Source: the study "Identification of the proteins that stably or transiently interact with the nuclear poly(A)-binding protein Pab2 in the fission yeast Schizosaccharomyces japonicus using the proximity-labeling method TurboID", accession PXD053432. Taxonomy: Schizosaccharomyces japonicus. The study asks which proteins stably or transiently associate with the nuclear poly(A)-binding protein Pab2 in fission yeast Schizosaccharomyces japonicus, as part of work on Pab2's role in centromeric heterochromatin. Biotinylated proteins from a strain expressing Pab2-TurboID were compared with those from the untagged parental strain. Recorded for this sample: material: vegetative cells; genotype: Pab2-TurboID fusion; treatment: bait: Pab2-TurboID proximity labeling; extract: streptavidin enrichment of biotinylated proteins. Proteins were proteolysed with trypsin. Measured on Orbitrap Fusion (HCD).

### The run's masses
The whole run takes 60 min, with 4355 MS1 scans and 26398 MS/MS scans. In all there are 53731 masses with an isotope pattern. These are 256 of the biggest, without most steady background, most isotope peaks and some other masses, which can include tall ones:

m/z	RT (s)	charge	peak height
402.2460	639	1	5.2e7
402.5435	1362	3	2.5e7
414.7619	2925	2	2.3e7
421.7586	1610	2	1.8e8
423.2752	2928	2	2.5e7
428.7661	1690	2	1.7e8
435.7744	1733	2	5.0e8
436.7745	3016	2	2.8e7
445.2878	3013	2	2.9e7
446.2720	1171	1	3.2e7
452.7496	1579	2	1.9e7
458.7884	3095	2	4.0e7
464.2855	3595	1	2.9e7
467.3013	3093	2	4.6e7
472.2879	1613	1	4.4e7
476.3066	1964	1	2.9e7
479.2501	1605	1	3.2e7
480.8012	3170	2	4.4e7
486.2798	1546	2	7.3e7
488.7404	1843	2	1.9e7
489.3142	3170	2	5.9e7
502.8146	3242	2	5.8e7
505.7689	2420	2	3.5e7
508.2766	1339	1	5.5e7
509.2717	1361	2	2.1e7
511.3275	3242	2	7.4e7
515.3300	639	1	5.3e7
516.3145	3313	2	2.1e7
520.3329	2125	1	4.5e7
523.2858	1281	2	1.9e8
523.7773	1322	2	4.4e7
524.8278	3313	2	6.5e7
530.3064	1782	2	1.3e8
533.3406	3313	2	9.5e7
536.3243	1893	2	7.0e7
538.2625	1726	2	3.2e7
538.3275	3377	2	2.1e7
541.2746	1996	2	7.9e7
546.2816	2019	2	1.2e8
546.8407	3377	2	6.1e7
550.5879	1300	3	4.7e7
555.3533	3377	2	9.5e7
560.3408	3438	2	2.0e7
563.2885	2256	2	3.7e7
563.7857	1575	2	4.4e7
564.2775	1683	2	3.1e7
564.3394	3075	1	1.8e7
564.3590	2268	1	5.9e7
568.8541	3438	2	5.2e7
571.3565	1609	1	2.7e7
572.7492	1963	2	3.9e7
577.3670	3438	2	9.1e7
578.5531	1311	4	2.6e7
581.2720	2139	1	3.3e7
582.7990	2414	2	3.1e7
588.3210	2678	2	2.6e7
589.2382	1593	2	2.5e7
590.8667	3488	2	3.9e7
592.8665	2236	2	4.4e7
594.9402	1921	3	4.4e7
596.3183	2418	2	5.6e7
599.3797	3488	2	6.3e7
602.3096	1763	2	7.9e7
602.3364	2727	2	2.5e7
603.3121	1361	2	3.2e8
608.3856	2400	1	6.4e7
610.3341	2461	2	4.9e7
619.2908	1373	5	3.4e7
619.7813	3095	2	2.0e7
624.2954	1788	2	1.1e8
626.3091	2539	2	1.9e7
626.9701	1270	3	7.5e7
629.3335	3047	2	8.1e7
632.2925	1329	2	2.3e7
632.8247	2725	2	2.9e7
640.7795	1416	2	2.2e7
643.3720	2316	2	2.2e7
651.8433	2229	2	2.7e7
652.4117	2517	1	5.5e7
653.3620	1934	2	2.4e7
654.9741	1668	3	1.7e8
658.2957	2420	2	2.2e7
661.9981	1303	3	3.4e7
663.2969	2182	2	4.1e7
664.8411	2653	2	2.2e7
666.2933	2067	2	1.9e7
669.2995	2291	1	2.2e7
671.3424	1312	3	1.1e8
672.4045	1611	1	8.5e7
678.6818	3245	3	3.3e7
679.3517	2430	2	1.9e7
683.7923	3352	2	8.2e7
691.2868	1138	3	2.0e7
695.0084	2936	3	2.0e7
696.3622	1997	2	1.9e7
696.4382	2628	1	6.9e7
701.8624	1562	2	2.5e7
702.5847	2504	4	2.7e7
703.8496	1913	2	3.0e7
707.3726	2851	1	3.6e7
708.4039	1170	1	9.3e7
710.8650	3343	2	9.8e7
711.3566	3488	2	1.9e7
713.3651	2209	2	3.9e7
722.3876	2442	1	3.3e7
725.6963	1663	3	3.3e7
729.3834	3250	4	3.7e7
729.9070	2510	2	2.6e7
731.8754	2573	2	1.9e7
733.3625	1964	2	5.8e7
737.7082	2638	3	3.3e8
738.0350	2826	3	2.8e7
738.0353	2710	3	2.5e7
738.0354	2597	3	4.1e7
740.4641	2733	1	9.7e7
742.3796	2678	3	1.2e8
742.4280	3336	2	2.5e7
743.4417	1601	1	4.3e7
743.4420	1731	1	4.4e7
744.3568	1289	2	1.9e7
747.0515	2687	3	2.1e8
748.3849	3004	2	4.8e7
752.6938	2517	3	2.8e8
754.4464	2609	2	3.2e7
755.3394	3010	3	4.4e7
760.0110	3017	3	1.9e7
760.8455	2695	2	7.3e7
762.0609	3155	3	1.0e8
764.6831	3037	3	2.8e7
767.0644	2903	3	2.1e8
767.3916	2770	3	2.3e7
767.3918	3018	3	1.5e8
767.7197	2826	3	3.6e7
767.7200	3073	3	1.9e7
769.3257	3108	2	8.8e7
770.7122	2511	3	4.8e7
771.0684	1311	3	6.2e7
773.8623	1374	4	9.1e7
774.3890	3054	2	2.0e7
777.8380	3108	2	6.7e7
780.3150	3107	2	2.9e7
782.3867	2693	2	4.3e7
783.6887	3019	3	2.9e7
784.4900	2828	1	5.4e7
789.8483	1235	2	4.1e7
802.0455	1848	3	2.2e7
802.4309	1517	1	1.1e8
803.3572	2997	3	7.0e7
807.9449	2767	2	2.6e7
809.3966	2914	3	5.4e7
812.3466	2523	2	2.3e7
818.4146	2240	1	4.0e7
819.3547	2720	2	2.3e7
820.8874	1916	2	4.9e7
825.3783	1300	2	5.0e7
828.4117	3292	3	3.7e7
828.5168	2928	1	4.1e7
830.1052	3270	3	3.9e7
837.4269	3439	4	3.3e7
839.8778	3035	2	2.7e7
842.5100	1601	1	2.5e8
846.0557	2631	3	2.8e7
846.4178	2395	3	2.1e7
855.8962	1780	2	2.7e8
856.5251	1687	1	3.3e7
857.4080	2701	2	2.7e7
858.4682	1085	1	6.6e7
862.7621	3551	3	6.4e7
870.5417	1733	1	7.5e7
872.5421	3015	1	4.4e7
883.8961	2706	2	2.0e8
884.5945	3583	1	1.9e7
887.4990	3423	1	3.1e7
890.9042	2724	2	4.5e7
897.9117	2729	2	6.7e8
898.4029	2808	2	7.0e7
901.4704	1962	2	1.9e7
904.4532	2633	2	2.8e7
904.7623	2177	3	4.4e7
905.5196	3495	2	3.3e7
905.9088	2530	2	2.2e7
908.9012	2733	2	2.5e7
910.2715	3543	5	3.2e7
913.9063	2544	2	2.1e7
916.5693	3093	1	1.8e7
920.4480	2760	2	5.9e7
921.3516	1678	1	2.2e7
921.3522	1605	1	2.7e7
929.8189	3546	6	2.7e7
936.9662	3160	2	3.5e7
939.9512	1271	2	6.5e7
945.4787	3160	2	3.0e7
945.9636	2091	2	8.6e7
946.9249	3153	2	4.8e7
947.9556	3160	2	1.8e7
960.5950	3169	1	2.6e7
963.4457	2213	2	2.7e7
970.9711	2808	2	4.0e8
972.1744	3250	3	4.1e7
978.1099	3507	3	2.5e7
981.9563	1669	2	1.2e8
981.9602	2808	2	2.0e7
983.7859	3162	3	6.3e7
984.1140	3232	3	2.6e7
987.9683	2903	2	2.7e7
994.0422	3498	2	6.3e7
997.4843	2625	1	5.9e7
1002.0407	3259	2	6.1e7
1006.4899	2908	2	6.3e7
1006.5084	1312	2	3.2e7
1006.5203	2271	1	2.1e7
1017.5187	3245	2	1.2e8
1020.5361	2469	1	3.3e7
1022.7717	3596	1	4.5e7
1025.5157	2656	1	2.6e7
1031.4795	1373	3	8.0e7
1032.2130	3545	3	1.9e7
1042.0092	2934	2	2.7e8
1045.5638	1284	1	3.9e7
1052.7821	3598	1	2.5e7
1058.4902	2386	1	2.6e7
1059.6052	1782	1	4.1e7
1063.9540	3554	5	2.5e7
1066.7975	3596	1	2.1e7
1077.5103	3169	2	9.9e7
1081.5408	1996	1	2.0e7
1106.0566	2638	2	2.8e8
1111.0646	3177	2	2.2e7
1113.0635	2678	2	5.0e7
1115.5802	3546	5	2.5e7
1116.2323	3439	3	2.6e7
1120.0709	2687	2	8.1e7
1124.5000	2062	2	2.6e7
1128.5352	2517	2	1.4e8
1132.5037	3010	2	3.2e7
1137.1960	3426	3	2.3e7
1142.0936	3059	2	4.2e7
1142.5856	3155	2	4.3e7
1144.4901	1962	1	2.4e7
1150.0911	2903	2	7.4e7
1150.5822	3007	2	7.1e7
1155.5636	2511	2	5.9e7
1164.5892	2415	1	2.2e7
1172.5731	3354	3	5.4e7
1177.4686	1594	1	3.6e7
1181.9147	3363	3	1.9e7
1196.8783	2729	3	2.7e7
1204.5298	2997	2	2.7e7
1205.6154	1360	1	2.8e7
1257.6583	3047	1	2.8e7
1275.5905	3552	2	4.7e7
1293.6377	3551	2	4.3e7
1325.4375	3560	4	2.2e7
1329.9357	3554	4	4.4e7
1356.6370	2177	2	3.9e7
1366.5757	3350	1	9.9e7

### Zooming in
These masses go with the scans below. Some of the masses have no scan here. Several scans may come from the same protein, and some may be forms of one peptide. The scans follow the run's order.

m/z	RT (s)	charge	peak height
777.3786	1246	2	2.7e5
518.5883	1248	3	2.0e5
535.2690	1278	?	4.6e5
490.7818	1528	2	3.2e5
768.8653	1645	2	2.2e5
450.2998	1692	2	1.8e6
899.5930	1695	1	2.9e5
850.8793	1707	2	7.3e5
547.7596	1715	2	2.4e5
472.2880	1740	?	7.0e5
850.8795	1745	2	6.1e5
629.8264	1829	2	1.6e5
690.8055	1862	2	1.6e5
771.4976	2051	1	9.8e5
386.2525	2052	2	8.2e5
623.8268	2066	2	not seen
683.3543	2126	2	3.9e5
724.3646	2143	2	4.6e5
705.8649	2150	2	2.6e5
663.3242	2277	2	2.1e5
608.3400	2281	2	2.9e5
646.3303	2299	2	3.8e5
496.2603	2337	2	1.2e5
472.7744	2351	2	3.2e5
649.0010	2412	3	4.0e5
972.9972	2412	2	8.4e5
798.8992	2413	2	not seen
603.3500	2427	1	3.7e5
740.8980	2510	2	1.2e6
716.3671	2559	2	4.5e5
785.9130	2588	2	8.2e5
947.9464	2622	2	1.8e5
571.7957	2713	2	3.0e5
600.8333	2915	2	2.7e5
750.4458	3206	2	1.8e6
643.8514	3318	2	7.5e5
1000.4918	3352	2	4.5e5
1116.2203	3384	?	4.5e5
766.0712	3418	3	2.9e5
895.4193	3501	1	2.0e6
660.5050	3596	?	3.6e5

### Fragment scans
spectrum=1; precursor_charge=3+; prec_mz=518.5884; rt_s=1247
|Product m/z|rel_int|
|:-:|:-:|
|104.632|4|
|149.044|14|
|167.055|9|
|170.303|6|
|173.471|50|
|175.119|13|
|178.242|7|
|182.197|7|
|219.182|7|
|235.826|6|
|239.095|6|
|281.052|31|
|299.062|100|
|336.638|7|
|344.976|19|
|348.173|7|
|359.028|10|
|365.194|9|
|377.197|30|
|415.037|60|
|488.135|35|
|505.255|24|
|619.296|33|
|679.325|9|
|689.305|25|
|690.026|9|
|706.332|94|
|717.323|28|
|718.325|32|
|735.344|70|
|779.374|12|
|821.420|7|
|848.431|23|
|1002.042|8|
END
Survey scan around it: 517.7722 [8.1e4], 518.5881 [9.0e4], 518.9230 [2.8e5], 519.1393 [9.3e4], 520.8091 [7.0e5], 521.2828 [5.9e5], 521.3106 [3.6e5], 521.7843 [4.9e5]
Annotation:
175.119 → y1
377.197 → y3
505.255 → y4
619.296 → y5
706.332 → y6
365.194 → b3
735.344 → b7
848.431 → b8
689.305 → y6-17
718.325 → b7-17
Likeliest peptide: QVHPDTGISNQAMR (99%)
From: Histone H2B (htb1, B6K5G6)

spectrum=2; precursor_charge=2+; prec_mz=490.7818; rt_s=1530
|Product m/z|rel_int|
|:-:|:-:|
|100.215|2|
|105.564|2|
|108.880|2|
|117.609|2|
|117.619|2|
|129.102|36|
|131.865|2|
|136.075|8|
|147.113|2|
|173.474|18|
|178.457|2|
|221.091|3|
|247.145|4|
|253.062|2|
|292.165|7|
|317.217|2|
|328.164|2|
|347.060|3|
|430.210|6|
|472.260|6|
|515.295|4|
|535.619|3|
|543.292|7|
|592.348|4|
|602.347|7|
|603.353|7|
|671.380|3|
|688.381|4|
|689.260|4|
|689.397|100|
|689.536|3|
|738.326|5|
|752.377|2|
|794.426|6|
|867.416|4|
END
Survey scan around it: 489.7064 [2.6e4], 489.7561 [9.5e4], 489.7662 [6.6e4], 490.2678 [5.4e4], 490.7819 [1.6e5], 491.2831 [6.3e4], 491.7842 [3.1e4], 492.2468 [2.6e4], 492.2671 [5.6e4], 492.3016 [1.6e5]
Annotation:
147.113 → y1
317.217 → y3
592.348 → y5
689.397 → y6
292.165 → b2
129.102 → y1-18
430.210 → int(PFQG)
543.292 → int(PFQGI)
136.075 → immonium Y
Likeliest peptide: YKPFQGIK (55%)
From: 2-isopropylmalate synthase (leu3, B6K1B6), if the peptide is right

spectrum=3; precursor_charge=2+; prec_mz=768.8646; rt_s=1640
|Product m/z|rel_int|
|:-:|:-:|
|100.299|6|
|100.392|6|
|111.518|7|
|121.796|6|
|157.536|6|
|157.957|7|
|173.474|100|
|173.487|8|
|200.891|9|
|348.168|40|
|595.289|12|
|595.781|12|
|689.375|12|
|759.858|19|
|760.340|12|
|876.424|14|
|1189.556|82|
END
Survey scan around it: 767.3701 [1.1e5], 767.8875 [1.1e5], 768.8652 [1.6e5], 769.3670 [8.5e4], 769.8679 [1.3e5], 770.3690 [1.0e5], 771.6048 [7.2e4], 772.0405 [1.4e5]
Annotation:
876.424 → y8
1189.556 → y11
595.289 → y11^2
348.168 → b3
759.858 → precursor-18^2
760.340 → precursor-17^2
Likeliest peptide: (pyro)-QVHPDTGISNQAMR (60%)
From: Histone H2B (htb1, B6K5G6), if the peptide is right

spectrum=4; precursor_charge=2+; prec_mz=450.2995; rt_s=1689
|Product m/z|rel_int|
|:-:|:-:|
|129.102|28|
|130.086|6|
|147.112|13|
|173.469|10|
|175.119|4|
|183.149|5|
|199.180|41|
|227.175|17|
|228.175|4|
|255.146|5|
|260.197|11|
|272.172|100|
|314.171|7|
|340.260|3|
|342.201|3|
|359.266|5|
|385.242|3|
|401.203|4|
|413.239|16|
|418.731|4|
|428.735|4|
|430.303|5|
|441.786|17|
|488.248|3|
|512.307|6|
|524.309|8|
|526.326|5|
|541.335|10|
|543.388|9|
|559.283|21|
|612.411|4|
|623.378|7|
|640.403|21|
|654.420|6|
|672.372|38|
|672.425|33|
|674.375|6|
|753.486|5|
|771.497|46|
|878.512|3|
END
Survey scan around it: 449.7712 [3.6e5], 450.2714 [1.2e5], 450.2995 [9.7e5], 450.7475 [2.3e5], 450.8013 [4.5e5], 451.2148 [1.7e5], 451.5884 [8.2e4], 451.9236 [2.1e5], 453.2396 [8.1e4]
Annotation:
147.112 → y1
260.197 → y2
359.266 → y3
430.303 → y4
543.388 → y5
672.425 → y6
771.497 → y7
541.335 → b5
640.403 → b6
753.486 → b7
129.102 → y1-18
130.086 → y1-17
654.420 → y6-18
524.309 → b5-17
623.378 → b6-17
612.411 → a6
441.786 → precursor-17^2
314.171 → int(ELA)
342.201 → int(VEL)
413.239 → int(VELA)
Likeliest peptide: KVELAVLK (99%)
From: Ribomal-ubiquitin fusion protein Ubi5 (ubi5, B6K037)
Apparently also in the isolation window: LIIATDPR [z=2] - y1 175.119, b2 227.175, y2 272.172, b3 340.260, y4 488.248, y5 559.283, y6 672.372

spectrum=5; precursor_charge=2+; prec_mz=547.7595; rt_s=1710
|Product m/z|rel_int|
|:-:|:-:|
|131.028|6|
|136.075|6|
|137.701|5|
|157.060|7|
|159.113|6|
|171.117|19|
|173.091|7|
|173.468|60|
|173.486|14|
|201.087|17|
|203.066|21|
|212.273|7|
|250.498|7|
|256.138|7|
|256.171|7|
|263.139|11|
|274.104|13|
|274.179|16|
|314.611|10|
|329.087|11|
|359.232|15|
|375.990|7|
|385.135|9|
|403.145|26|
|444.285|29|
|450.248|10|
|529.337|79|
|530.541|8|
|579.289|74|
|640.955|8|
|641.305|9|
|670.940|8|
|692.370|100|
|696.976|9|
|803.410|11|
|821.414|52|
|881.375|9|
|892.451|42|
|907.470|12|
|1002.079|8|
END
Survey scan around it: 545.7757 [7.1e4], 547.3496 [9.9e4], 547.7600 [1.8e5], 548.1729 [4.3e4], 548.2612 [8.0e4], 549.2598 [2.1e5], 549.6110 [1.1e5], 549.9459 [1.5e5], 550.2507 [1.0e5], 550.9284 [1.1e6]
Annotation:
450.248 → y3
579.289 → y4
692.370 → y5
821.414 → y6
892.451 → y7
203.066 → b2
274.104 → b3
403.145 → b4
803.410 → y6-18
385.135 → b4-18
173.091 → int(AE-28)
201.087 → int(AE)
Likeliest peptide: SDAEIEQFR (99%)
From: RNA helicase (dbp2, B6K0V4)

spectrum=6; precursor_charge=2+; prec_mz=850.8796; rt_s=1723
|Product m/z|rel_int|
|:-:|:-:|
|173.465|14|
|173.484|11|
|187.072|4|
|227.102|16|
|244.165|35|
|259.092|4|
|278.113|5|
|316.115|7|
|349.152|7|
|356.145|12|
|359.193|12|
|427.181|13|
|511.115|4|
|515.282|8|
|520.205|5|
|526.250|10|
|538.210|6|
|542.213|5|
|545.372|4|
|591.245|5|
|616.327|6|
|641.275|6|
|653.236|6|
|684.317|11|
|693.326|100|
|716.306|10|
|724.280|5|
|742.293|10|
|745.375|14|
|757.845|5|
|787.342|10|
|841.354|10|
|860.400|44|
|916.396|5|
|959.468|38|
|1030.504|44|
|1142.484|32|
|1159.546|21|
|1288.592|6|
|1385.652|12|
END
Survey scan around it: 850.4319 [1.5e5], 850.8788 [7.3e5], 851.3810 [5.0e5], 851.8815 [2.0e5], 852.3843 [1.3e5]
Annotation:
244.165 → y2
359.193 → y3
515.282 → y5
616.327 → y6
745.375 → y7
860.400 → y8
959.468 → y9
1030.504 → y10
1159.546 → y11
1288.592 → y12
1385.652 → y13
693.326 → y13^2
757.845 → y14^2
187.072 → b2
316.115 → b3
542.213 → b5
742.293 → b7
841.354 → b8
684.317 → y13-18^2
653.236 → b6-18
724.280 → b7-18
227.102 → int(EP)
259.092 → int(EE)
356.145 → int(EPE)
427.181 → int(PEEA)
526.250 → int(PEEAV)
641.275 → int(PEEAVD)
Likeliest peptide: ADEPEEAVDETGVDPK (99%)
From: Nascent polypeptide-associated complex subunit alpha (egd2, B6JYI0)

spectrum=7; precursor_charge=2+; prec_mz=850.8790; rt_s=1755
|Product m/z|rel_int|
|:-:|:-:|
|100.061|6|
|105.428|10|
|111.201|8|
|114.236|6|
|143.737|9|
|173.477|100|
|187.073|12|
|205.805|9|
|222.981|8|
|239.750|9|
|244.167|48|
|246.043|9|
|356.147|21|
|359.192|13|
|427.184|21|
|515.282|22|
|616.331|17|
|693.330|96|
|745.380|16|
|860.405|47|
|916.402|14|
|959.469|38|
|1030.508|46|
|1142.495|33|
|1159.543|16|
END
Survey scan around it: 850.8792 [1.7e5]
The same precursor as scan 6. Shared peaks include that scan's y5, y6, y7, y8, y9, y10, y11 and y13^2.
Annotation:
244.167 → y2
359.192 → y3
515.282 → y5
616.331 → y6
745.380 → y7
860.405 → y8
959.469 → y9
1030.508 → y10
1159.543 → y11
693.330 → y13^2
187.073 → b2
356.147 → int(EPE)
427.184 → int(PEEA)
Likeliest peptide: ADEPEEAVDETGVDPK (99%)
From: Nascent polypeptide-associated complex subunit alpha (egd2, B6JYI0)

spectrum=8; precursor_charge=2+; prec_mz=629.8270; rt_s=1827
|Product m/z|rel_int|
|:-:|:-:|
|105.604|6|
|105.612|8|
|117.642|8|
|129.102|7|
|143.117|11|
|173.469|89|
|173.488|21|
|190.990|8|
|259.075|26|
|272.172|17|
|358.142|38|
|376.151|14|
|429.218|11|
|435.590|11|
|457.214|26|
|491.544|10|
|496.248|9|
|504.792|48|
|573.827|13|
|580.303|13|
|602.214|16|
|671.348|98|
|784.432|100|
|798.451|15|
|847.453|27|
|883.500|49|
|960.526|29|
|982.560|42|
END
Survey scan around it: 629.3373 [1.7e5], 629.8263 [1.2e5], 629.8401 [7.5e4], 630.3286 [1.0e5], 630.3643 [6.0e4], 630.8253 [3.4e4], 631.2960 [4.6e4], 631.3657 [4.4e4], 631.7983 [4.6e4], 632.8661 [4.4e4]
Annotation:
272.172 → y2
671.348 → y6
784.432 → y7
883.500 → y8
982.560 → y9
376.151 → b3
259.075 → b2-18
358.142 → b3-18
457.214 → b4-18
Likeliest peptide: EM(ox)VVIGENVPR (99%)
From: RNA helicase (dbp2, B6K0V4)

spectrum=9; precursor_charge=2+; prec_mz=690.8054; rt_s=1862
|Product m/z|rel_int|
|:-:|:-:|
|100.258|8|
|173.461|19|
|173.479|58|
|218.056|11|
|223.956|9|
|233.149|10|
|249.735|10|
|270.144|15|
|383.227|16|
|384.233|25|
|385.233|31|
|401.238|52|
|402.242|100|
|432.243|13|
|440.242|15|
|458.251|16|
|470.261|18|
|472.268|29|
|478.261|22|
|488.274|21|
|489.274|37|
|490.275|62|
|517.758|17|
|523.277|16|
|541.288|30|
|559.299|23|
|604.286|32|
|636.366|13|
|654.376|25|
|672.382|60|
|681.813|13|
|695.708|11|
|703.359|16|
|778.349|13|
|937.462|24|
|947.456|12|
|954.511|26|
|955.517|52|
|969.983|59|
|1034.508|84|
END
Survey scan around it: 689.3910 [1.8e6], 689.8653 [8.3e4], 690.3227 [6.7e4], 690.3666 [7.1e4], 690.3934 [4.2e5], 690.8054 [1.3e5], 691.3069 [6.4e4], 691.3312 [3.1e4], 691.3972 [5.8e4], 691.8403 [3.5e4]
Annotation:
604.286 → y5
703.359 → y6
937.462 → y8
1034.508 → y9
517.758 → y9^2
218.056 → b2
681.813 → precursor-18^2
Likeliest peptide: GC(cam)EPSFVAC(cam)TPR (90%)
From: C-1-tetrahydrofolate synthase, cytoplasmic (thf1, B6K627)

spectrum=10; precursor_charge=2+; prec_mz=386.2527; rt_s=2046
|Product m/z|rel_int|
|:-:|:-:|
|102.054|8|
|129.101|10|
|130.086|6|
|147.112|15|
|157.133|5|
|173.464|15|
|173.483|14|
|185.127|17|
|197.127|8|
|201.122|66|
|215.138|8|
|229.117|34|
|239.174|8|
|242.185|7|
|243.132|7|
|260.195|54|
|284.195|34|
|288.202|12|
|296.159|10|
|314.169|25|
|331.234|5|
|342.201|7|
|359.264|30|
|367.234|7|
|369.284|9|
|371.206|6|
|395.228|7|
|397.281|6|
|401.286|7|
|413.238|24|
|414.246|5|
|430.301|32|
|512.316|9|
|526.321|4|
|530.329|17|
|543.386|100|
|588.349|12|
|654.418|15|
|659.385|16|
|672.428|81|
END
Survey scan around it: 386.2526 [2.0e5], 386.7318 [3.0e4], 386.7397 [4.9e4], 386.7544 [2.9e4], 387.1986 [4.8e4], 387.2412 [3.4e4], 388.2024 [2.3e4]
Compared with scan 4, the neutral mass is about 128.09 Da lighter. Shared peaks include scan 4's y1, y2, y3, y4, y5 and y6. Shifted by that mass: that scan's b5 to 413.238 (b4 here).
Annotation:
147.112 → y1
260.195 → y2
359.264 → y3
430.301 → y4
543.386 → y5
672.428 → y6
229.117 → b2
342.201 → b3
413.238 → b4
129.101 → y1-18
130.086 → y1-17
242.185 → y2-18
654.418 → y6-18
395.228 → b4-18
201.122 → a2
157.133 → int(LA-28)
185.127 → int(LA)
215.138 → int(EL-28)
243.132 → int(EL)
284.195 → int(LAV)
296.159 → int(ELA-18)
314.169 → int(ELA)
397.281 → int(LAVL)
102.054 → immonium E
Likeliest peptide: VELAVLK (99%)
From: Ribomal-ubiquitin fusion protein Ubi5 (ubi5, B6K037)

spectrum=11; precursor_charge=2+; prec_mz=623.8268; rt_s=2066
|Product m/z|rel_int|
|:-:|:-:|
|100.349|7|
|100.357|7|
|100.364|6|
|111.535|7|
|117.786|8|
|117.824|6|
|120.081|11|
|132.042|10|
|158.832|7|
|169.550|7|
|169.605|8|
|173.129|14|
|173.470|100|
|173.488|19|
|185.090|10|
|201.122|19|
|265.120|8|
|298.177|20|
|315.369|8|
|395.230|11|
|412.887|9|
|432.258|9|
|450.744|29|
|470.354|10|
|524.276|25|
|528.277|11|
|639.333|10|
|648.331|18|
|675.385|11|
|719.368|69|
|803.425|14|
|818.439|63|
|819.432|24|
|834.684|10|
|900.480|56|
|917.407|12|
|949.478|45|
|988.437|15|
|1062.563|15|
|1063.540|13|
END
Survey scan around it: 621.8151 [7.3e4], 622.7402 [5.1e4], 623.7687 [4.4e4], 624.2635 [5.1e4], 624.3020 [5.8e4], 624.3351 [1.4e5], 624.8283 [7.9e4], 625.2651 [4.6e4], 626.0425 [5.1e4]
Annotation:
432.258 → y4
648.331 → y6
719.368 → y7
818.439 → y8
949.478 → y9
1062.563 → y10
185.090 → b2
298.177 → b3
Likeliest peptide: SPIMVATDVASR (99%)
From: RNA helicase (dbp2, B6K0V4)

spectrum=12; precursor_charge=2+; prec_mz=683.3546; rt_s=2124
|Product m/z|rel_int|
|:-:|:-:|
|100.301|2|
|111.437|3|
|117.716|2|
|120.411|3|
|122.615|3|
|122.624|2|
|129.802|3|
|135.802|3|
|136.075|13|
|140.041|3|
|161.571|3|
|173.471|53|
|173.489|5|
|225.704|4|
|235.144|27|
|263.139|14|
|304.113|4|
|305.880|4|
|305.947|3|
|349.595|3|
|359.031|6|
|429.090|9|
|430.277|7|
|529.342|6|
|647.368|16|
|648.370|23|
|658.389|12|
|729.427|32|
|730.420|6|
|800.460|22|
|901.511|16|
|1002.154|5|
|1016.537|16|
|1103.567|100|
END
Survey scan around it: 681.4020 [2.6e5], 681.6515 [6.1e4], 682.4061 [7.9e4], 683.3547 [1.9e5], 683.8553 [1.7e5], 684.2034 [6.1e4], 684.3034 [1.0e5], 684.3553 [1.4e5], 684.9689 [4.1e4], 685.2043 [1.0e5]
Annotation:
430.277 → y4
529.342 → y5
658.389 → y6
729.427 → y7
800.460 → y8
901.511 → y9
1016.537 → y10
1103.567 → y11
263.139 → b2
235.144 → a2
304.113 → int(SDT)
136.075 → immonium Y
Likeliest peptide: YVSDTAAEVAAIR (99%)
From: C-1-tetrahydrofolate synthase, cytoplasmic (thf1, B6K627)

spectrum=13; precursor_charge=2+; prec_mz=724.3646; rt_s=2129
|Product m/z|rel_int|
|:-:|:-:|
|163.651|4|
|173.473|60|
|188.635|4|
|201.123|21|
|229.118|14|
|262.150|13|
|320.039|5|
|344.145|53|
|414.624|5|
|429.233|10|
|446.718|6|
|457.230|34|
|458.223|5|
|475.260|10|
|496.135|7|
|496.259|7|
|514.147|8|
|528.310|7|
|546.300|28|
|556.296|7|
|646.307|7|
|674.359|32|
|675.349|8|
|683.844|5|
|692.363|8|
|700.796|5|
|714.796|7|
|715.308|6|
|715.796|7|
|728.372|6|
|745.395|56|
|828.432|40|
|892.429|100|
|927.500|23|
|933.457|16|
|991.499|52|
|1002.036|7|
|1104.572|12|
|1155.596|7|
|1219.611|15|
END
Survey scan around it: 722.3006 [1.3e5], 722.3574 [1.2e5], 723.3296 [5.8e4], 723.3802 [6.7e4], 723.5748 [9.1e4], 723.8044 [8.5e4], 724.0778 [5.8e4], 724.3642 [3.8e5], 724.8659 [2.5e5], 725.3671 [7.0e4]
Annotation:
262.150 → y2
475.260 → y4
546.300 → y5
674.359 → y6
745.395 → y7
892.429 → y8
446.718 → y8^2
991.499 → y9
1104.572 → y10
1219.611 → y11
229.118 → b2
344.145 → b3
457.230 → b4
556.296 → b5
728.372 → y7-17
828.432 → y8-64
927.500 → y9-64
201.123 → a2
429.233 → a4
692.363 → precursor-64^2
Likeliest peptide: DIDLVM(ox)AQANVSR (99%)
From: Nascent polypeptide-associated complex subunit alpha (egd2, B6JYI0)

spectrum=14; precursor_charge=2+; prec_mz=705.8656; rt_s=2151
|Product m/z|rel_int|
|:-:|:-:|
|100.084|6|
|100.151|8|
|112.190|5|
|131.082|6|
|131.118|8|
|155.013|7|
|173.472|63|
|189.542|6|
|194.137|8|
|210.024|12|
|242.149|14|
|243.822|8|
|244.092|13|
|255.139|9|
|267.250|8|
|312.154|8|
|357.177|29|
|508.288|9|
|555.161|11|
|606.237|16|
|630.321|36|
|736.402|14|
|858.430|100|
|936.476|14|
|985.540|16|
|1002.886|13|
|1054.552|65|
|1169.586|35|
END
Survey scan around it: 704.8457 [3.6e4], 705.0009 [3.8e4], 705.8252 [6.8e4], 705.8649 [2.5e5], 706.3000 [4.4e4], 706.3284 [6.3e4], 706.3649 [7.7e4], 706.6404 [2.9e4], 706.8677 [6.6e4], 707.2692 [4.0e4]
Annotation:
858.430 → y8
1054.552 → y10
1169.586 → y11
242.149 → b2
357.177 → b3
244.092 → int(QD)
312.154 → int(DPV)
Likeliest peptide: LQDPVPSDIEAAR (90%)
From: C-1-tetrahydrofolate synthase, cytoplasmic (thf1, B6K627)

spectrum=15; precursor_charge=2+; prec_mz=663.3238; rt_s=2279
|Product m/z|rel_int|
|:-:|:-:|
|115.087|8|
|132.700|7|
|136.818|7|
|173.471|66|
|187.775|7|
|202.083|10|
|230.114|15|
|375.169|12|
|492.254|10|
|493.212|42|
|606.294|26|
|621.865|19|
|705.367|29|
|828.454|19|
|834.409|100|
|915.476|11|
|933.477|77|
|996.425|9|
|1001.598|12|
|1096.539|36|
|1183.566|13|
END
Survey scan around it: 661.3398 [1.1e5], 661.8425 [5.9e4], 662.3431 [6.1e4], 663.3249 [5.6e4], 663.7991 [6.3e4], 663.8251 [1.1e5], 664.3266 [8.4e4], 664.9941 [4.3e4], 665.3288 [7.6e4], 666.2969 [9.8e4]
Annotation:
493.212 → y4
606.294 → y5
705.367 → y6
834.409 → y7
933.477 → y8
1096.539 → y9
1183.566 → y10
230.114 → b3
492.254 → b5
915.476 → y8-18
375.169 → b4-18
115.087 → a2
Likeliest peptide: AASYVEVLC(cam)EGK (99%)
From: 2-isopropylmalate synthase (leu3, B6K1B6)

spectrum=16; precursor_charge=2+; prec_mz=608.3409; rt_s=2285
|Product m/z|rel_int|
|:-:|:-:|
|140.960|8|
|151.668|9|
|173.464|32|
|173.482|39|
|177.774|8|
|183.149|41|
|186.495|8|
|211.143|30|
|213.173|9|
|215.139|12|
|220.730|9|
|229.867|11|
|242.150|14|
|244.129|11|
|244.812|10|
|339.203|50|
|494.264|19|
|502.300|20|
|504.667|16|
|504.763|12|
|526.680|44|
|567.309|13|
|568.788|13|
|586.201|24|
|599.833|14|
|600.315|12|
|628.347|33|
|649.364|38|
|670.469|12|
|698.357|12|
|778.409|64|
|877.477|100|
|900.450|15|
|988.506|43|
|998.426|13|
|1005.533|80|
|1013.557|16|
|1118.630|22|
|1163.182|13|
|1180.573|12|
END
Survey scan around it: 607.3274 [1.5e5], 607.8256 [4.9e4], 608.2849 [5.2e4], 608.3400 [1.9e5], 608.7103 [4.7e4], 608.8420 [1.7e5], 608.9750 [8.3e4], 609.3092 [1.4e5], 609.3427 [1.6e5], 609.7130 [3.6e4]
Annotation:
502.300 → y5
649.364 → y6
778.409 → y7
877.477 → y8
1005.533 → y9
1118.630 → y10
211.143 → b2
339.203 → b3
567.309 → b5
988.506 → y9-17
494.264 → y9-18^2
183.149 → a2
599.833 → precursor-17^2
242.150 → int(LQ)
Likeliest peptide: PLQVEFGQAVK (99%)
From: 2-isopropylmalate synthase (leu3, B6K1B6)

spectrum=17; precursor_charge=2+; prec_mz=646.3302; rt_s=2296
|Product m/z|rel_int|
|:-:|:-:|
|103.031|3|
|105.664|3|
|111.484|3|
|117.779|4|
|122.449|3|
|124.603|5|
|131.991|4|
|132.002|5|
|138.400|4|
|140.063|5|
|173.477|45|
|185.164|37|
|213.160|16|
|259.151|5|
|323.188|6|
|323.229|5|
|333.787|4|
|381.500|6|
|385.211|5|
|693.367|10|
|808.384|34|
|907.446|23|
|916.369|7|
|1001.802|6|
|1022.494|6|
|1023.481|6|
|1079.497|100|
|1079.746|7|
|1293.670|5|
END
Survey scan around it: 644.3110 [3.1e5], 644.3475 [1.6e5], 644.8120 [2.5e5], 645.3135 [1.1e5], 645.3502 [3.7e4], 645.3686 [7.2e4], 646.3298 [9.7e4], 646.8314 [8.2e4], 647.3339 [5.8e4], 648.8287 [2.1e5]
Annotation:
693.367 → y6
808.384 → y7
907.446 → y8
1022.494 → y9
1079.497 → y10
213.160 → b2
385.211 → b4
185.164 → a2
Likeliest peptide: LVGDVDFDNAVK (90%)
From: C-1-tetrahydrofolate synthase, cytoplasmic (thf1, B6K627)

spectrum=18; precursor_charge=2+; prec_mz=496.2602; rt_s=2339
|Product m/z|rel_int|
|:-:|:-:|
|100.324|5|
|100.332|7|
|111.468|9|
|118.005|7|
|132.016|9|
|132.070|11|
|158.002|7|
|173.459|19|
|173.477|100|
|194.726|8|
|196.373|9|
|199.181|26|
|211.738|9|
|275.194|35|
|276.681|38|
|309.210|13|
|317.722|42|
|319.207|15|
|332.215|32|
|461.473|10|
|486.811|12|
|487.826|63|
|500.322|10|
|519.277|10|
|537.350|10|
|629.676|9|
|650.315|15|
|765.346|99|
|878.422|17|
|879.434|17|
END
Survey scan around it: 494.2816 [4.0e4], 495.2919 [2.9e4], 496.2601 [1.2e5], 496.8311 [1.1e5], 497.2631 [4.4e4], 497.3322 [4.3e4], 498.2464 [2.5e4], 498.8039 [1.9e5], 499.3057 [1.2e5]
Annotation:
519.277 → y5
650.315 → y6
765.346 → y7
878.422 → y8
199.181 → a2
Likeliest peptide: LLDMLDSGK (99%)
From: RNA helicase (dbp2, B6K0V4)

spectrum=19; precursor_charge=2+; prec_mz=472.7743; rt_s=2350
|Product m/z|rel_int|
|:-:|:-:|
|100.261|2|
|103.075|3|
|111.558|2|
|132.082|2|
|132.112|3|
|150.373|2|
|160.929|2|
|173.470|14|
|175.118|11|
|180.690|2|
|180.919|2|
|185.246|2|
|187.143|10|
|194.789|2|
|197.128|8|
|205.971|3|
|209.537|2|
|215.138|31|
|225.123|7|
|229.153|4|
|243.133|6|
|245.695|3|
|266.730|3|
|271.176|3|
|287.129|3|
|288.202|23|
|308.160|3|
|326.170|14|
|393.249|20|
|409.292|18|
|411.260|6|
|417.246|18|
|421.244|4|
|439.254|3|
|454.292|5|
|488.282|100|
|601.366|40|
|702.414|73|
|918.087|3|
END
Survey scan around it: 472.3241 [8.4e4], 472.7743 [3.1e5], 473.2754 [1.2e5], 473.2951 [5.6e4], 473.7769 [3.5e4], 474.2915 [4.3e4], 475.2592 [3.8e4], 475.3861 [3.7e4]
Annotation:
175.118 → y1
288.202 → y2
417.246 → y3
488.282 → y4
601.366 → y5
702.414 → y6
243.133 → b2
271.176 → y2-17
225.123 → b2-18
326.170 → b3-18
439.254 → b4-18
215.138 → a2
Likeliest peptide: ELTIAELR (99%)
From: 2-isopropylmalate synthase (leu3, B6K1B6)

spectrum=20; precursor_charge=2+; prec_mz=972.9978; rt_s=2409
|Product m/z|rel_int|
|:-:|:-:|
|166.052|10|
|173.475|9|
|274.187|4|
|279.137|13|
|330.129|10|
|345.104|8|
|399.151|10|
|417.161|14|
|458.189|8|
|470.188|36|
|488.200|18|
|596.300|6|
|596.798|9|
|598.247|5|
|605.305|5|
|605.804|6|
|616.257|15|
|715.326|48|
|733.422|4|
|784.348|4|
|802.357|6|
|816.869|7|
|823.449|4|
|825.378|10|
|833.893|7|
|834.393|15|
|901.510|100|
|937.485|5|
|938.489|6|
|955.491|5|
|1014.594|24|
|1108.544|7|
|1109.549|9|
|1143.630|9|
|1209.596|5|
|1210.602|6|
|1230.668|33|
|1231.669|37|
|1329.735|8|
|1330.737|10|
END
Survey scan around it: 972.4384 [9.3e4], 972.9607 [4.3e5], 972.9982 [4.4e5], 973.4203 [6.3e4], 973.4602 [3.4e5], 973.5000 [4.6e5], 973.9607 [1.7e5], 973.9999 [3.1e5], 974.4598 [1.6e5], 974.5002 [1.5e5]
Annotation:
274.187 → y2
733.422 → y7
901.510 → y9
1014.594 → y10
1143.630 → y11
1230.668 → y12
1329.735 → y13
330.129 → b3
417.161 → b4
488.200 → b5
616.257 → b6
715.326 → b7
802.357 → b8
399.151 → b4-18
470.188 → b5-18
598.247 → b6-18
784.348 → b8-18
1231.669 → y12 iso1
1330.737 → y13 iso1
Likeliest peptide: (ac)-SAESAQVSELPAGTTTVVR (99%)
From: Nascent polypeptide-associated complex subunit alpha (egd2, B6JYI0)

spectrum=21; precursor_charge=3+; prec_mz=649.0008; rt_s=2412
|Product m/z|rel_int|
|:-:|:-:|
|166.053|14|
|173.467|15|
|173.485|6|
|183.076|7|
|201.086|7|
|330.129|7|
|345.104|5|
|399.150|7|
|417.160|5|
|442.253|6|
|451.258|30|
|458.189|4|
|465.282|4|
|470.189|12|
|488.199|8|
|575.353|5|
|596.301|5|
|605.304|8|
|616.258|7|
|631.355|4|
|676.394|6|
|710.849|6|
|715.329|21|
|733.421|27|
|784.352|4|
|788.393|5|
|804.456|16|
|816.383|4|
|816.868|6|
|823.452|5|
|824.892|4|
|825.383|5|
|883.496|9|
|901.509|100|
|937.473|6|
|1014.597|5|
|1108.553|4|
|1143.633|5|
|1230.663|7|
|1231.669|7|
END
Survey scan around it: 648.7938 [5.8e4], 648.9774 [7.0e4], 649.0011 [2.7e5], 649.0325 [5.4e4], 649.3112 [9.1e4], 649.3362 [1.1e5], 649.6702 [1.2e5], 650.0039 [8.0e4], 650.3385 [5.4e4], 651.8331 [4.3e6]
Same neutral mass as scan 20, in a different charge state and at about the same time. The peaks in common include scan 20's b5, b6, b7, y7, y9, y10, y11 and y12.
Annotation:
575.353 → y5
676.394 → y6
733.421 → y7
804.456 → y8
901.509 → y9
451.258 → y9^2
1014.597 → y10
1143.633 → y11
1230.663 → y12
201.086 → b2
330.129 → b3
417.160 → b4
488.199 → b5
616.258 → b6
715.329 → b7
883.496 → y9-18
442.253 → y9-18^2
183.076 → b2-18
399.150 → b4-18
470.189 → b5-18
784.352 → b8-18
1231.669 → y12 iso1
Likeliest peptide: (ac)-SAESAQVSELPAGTTTVVR (99%)
From: Nascent polypeptide-associated complex subunit alpha (egd2, B6JYI0)

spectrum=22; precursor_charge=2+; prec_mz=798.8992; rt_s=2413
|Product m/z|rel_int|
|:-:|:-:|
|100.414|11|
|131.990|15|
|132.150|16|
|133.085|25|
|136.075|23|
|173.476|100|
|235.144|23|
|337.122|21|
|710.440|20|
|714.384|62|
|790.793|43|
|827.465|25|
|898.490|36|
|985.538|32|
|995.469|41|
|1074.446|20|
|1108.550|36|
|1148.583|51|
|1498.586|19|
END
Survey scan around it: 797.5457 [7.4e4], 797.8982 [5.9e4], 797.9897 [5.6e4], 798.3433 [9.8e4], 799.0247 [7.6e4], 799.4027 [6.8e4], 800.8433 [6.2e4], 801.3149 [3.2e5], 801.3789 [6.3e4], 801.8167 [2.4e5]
Annotation:
714.384 → y7
827.465 → y8
898.490 → y9
985.538 → y10
1148.583 → y11
235.144 → a2
136.075 → immonium Y
Likeliest peptide: VYGEYSAIGDNPLAK (90%)
From: Malic enzyme (mae2, B6K1R4)

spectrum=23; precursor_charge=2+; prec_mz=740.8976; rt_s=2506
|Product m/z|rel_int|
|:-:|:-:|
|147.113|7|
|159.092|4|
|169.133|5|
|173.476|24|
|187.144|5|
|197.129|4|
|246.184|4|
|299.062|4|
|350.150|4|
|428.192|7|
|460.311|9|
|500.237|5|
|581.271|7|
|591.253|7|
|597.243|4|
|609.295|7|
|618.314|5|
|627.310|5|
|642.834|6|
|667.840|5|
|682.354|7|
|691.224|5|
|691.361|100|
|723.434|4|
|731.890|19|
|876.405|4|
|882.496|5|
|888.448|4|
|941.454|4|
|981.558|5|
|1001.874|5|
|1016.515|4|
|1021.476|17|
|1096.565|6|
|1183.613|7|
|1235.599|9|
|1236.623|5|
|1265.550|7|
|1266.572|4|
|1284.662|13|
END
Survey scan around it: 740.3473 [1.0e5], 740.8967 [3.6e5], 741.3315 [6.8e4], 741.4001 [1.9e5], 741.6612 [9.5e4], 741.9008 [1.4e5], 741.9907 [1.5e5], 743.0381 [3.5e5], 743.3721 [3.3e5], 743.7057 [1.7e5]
Annotation: nothing assigned
Likeliest peptide: unidentified

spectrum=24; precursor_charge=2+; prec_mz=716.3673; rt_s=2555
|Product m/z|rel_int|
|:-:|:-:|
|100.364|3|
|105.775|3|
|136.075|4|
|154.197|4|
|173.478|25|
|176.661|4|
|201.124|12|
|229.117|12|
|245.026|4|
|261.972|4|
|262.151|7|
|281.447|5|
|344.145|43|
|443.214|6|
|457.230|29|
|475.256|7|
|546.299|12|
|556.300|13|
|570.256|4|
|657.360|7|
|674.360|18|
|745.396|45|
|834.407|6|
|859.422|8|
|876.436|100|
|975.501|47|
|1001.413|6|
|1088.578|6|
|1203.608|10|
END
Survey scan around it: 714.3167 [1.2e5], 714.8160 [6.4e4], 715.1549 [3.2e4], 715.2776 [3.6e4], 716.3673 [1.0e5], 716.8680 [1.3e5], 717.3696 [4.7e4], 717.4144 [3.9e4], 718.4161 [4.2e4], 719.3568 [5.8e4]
Compared with scan 13, the neutral mass is about 15.99 Da lighter. The peaks in common include scan 13's b3, b4, b5, y2, y4, y5, y6 and y7. Shifted by that mass: that scan's y8 to 876.436, y9 to 975.501, y10 to 1088.578, y11 to 1203.608.
Annotation:
262.151 → y2
475.256 → y4
546.299 → y5
674.360 → y6
745.396 → y7
876.436 → y8
975.501 → y9
1088.578 → y10
1203.608 → y11
229.117 → b2
344.145 → b3
457.230 → b4
556.300 → b5
859.422 → y8-17
201.124 → a2
Likeliest peptide: DIDLVMAQANVSR (99%)
From: Nascent polypeptide-associated complex subunit alpha (egd2, B6JYI0)

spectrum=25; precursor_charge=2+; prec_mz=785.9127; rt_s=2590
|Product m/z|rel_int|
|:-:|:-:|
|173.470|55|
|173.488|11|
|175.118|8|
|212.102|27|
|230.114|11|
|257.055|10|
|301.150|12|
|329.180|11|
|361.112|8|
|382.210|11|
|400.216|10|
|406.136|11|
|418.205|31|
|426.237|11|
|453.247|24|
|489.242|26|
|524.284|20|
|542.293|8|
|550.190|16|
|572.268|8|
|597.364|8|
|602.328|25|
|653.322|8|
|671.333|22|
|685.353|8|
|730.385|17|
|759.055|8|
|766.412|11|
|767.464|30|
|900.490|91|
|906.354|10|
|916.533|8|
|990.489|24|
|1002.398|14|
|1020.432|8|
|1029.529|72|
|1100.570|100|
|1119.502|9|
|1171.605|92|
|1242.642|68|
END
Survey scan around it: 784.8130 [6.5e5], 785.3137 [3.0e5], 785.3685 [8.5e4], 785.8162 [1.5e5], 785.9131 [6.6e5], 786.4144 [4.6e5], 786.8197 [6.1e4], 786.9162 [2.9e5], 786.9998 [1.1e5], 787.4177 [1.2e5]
Annotation:
175.118 → y1
418.205 → y4
489.242 → y5
602.328 → y6
730.385 → y7
900.490 → y9
1029.529 → y10
1100.570 → y11
1171.605 → y12
1242.642 → y13
230.114 → b3
329.180 → b4
400.216 → b5
542.293 → b7
671.333 → b8
212.102 → b3-18
382.210 → b5-18
453.247 → b6-18
524.284 → b7-18
653.322 → b8-18
766.412 → b9-18
Likeliest peptide: GTAVAAAELGQLAGADR (99%)
From: 2-isopropylmalate synthase (leu3, B6K1B6)

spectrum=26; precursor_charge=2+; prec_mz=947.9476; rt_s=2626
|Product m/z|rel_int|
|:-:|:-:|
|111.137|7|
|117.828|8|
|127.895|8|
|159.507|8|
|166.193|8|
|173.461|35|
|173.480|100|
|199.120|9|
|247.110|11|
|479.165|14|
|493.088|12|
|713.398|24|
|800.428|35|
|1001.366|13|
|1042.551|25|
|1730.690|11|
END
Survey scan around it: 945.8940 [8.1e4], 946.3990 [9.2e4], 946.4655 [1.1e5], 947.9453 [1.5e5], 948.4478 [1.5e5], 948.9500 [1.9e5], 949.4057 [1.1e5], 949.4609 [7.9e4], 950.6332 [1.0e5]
Annotation:
713.398 → y6
800.428 → y7
1042.551 → y9
479.165 → b4-18
Likeliest peptide: EM(ox)YGADGIELSPLAQER (60%)
From: C-1-tetrahydrofolate synthase, cytoplasmic (thf1, B6K627), if the peptide is right

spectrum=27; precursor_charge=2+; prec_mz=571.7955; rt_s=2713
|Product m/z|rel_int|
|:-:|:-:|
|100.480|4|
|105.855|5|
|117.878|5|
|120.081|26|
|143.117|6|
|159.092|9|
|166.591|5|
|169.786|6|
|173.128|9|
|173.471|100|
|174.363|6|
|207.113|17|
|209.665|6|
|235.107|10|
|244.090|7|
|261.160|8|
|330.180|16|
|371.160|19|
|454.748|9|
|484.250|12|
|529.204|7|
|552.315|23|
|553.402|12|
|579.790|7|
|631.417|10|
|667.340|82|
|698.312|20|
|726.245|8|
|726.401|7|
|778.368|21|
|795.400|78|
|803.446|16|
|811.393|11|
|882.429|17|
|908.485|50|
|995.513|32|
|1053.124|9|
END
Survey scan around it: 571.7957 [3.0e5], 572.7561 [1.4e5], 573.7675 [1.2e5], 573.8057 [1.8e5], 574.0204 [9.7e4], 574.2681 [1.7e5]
Annotation:
552.315 → y4
667.340 → y5
795.400 → y6
908.485 → y7
454.748 → y7^2
995.513 → y8
235.107 → b2
778.368 → y6-17
330.180 → b3-18
207.113 → a2
120.081 → immonium F
Likeliest peptide: FSLQDYTLR (99%)
From: 2-isopropylmalate synthase (leu3, B6K1B6)

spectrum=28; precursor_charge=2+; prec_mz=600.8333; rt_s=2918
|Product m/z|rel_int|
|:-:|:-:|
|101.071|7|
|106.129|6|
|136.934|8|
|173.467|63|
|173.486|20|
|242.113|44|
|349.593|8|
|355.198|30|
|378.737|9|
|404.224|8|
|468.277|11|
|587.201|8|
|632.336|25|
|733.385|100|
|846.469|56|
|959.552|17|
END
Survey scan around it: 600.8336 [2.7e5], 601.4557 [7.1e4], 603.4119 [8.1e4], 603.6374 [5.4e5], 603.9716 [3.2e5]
Annotation:
632.336 → y6
733.385 → y7
846.469 → y8
959.552 → y9
242.113 → b2
355.198 → b3
468.277 → b4
101.071 → immonium Q
Likeliest peptide: (ac)-AQLITGTDLAR (90%)
From: C-1-tetrahydrofolate synthase, cytoplasmic (thf1, B6K627)

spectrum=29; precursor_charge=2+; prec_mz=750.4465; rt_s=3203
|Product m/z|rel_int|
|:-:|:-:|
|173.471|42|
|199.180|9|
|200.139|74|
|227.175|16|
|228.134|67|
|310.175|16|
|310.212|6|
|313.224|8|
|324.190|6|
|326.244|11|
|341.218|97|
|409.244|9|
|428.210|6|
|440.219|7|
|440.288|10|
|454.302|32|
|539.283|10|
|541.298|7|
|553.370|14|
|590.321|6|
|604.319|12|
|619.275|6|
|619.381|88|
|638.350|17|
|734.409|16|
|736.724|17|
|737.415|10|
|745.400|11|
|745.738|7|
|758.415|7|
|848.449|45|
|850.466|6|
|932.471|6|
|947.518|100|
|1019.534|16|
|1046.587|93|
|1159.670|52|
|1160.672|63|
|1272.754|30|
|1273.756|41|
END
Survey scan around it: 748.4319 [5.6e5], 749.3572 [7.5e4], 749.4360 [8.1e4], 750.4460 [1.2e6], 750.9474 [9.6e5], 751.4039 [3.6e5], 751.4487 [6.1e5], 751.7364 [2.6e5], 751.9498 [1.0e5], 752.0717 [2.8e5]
Annotation:
310.175 → y2
409.244 → y3
619.381 → y5
734.409 → y6
848.449 → y7
947.518 → y8
1046.587 → y9
1159.670 → y10
1272.754 → y11
228.134 → b2
341.218 → b3
454.302 → b4
553.370 → b5
324.190 → b3-17
200.139 → a2
313.224 → a3
199.180 → int(IL-28)
227.175 → int(IL)
310.212 → int(PIV)
326.244 → int(LLV)
1160.672 → y10 iso1
1273.756 → y11 iso1
Likeliest peptide: NILLVVNDPIVYK (99%)
From: Nascent polypeptide-associated complex subunit alpha (egd2, B6JYI0)

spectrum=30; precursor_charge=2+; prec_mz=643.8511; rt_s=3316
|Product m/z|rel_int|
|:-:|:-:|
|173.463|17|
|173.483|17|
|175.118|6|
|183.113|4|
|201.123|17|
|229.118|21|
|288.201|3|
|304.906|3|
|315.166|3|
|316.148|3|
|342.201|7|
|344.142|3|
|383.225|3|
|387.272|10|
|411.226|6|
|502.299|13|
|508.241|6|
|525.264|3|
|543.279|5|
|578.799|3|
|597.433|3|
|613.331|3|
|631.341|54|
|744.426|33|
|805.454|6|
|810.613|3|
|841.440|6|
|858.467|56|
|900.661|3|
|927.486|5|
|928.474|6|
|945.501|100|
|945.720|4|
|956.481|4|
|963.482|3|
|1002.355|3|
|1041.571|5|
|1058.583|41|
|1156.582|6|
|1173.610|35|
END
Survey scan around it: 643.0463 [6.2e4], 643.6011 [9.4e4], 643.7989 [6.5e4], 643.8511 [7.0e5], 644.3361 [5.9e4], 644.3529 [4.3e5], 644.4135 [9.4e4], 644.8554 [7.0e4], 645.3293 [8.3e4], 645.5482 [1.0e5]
Annotation:
175.118 → y1
288.201 → y2
387.272 → y3
502.299 → y4
631.341 → y5
744.426 → y6
858.467 → y7
945.501 → y8
1058.583 → y9
1173.610 → y10
229.118 → b2
342.201 → b3
543.279 → b5
613.331 → y5-18
841.440 → y7-17
927.486 → y8-18
928.474 → y8-17
1156.582 → y10-17
578.799 → y10-17^2
411.226 → b4-18
525.264 → b5-18
201.123 → a2
315.166 → int(LSN)
316.148 → int(DLS)
Likeliest peptide: IDLSNLEDVIR (99%)
From: 2-isopropylmalate synthase (leu3, B6K1B6)

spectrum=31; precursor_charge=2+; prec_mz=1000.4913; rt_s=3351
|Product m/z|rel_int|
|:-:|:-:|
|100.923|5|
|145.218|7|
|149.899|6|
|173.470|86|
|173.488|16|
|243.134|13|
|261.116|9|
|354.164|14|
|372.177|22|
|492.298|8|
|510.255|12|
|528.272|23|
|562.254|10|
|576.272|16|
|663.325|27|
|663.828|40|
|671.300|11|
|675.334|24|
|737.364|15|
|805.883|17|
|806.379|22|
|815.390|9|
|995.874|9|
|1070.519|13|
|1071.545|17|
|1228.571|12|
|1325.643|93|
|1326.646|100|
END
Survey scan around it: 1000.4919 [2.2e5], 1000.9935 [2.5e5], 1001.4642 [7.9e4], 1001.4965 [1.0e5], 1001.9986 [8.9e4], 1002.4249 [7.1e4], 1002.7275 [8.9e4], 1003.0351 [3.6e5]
Annotation:
492.298 → y4
1070.519 → y9
1325.643 → y12
663.325 → y12^2
243.134 → b2
372.177 → b3
528.272 → b5
675.334 → b6
737.364 → y6-17
806.379 → y15-17^2
354.164 → b3-18
510.255 → b5-18
1228.571 → b12-18
663.828 → y12^2 iso1
1326.646 → y12 iso1
Likeliest peptide: EIEVGFPSASQTDFAFVR (90%)
From: 2-isopropylmalate synthase (leu3, B6K1B6)

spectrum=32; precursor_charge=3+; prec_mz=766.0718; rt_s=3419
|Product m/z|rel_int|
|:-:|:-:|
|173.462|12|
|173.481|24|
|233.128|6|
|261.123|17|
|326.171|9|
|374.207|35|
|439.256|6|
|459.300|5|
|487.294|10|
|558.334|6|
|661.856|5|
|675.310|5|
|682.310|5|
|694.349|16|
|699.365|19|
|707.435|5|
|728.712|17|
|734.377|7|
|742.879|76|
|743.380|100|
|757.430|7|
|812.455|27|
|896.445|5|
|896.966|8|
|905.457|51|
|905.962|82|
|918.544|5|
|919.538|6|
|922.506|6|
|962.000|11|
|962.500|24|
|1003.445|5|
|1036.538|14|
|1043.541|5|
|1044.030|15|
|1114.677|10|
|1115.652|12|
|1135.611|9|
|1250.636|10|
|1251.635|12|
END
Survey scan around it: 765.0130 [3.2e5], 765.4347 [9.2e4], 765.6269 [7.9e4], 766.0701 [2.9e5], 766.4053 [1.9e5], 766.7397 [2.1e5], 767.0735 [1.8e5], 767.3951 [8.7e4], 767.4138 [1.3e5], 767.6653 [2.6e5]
Annotation:
922.506 → y8
1036.538 → y9
1135.611 → y10
1250.636 → y11
694.349 → y12^2
742.879 → y13^2
905.457 → y16^2
962.000 → y17^2
1043.541 → y18^2
374.207 → b3
487.294 → b4
812.455 → b7
896.445 → y16-18^2
326.171 → int(PLD)
439.256 → int(LPLD)
675.310 → int(PLDPHD)
743.380 → y13^2 iso1
905.962 → y16^2 iso1
962.500 → y17^2 iso1
1251.635 → y11 iso1
Likeliest peptide: IPYLPLDPHDVNSEYAAIIR (90%)
From: 2-isopropylmalate synthase (leu3, B6K1B6)

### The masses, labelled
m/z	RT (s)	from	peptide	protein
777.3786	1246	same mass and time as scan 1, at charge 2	QVHPDTGISNQAMR	htb1
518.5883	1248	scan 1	QVHPDTGISNQAMR	htb1
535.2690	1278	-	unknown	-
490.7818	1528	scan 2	YKPFQGIK (uncertain)	leu3, if the peptide is right
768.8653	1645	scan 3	(pyro)-QVHPDTGISNQAMR (uncertain)	htb1, if the peptide is right
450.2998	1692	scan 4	KVELAVLK	ubi5
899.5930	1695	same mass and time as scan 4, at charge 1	KVELAVLK	ubi5
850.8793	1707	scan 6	ADEPEEAVDETGVDPK	egd2
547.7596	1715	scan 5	SDAEIEQFR	dbp2
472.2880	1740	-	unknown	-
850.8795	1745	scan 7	ADEPEEAVDETGVDPK	egd2
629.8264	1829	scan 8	EM(ox)VVIGENVPR	dbp2
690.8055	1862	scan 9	GC(cam)EPSFVAC(cam)TPR	thf1
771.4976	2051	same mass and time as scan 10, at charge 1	VELAVLK	ubi5
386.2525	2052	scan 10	VELAVLK	ubi5
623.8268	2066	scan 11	SPIMVATDVASR	dbp2
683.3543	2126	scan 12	YVSDTAAEVAAIR	thf1
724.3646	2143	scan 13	DIDLVM(ox)AQANVSR	egd2
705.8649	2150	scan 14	LQDPVPSDIEAAR	thf1
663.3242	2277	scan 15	AASYVEVLC(cam)EGK	leu3
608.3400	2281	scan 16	PLQVEFGQAVK	leu3
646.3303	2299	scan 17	LVGDVDFDNAVK	thf1
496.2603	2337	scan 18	LLDMLDSGK	dbp2
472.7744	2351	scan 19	ELTIAELR	leu3
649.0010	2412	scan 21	(ac)-SAESAQVSELPAGTTTVVR	egd2
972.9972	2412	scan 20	(ac)-SAESAQVSELPAGTTTVVR	egd2
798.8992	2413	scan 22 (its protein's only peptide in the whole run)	VYGEYSAIGDNPLAK	mae2 (rests on one peptide)
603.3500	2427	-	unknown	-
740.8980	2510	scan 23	unknown	-
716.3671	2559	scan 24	DIDLVMAQANVSR	egd2
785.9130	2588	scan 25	GTAVAAAELGQLAGADR	leu3
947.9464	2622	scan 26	EM(ox)YGADGIELSPLAQER (uncertain)	thf1, if the peptide is right
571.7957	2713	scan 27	FSLQDYTLR	leu3
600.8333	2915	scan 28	(ac)-AQLITGTDLAR	thf1
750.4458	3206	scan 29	NILLVVNDPIVYK	egd2
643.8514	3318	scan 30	IDLSNLEDVIR	leu3
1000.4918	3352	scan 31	EIEVGFPSASQTDFAFVR	leu3
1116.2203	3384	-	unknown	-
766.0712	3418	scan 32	IPYLPLDPHDVNSEYAAIIR	leu3
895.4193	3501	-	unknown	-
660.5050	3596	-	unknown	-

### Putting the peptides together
- Scans 4 and 10: 2 peptides of Ribomal-ubiquitin fusion protein Ubi5 (ubi5, B6K037). These scans cover residues 97-104 of its 150 residues.
- Scans 5, 8, 11 and 18: 4 peptides of RNA helicase (dbp2, B6K0V4). These scans cover residues 122-130, 134-144, 281-289 and 445-456 of its 574 residues.
- Scans 6, 7, 13, 20, 21, 24 and 29: 4 peptides of Nascent polypeptide-associated complex subunit alpha (egd2, B6JYI0). These scans cover residues 2-20, 49-61 and 116-144 of its 167 residues.
- Scans 9, 12, 14, 17 and 28: 5 peptides of C-1-tetrahydrofolate synthase, cytoplasmic (thf1, B6K627). These scans cover residues 2-12, 135-146, 248-259, 306-318 and 761-773 of its 937 residues. Scan 26 may belong here too.
- Scans 15, 16, 19, 25, 27, 30, 31 and 32: 8 peptides of 2-isopropylmalate synthase (leu3, B6K1B6). These scans cover residues 82-99, 266-282, 315-325, 377-396, 421-431, 440-447, 462-470 and 538-549 of its 581 residues. Scan 2 may belong here too.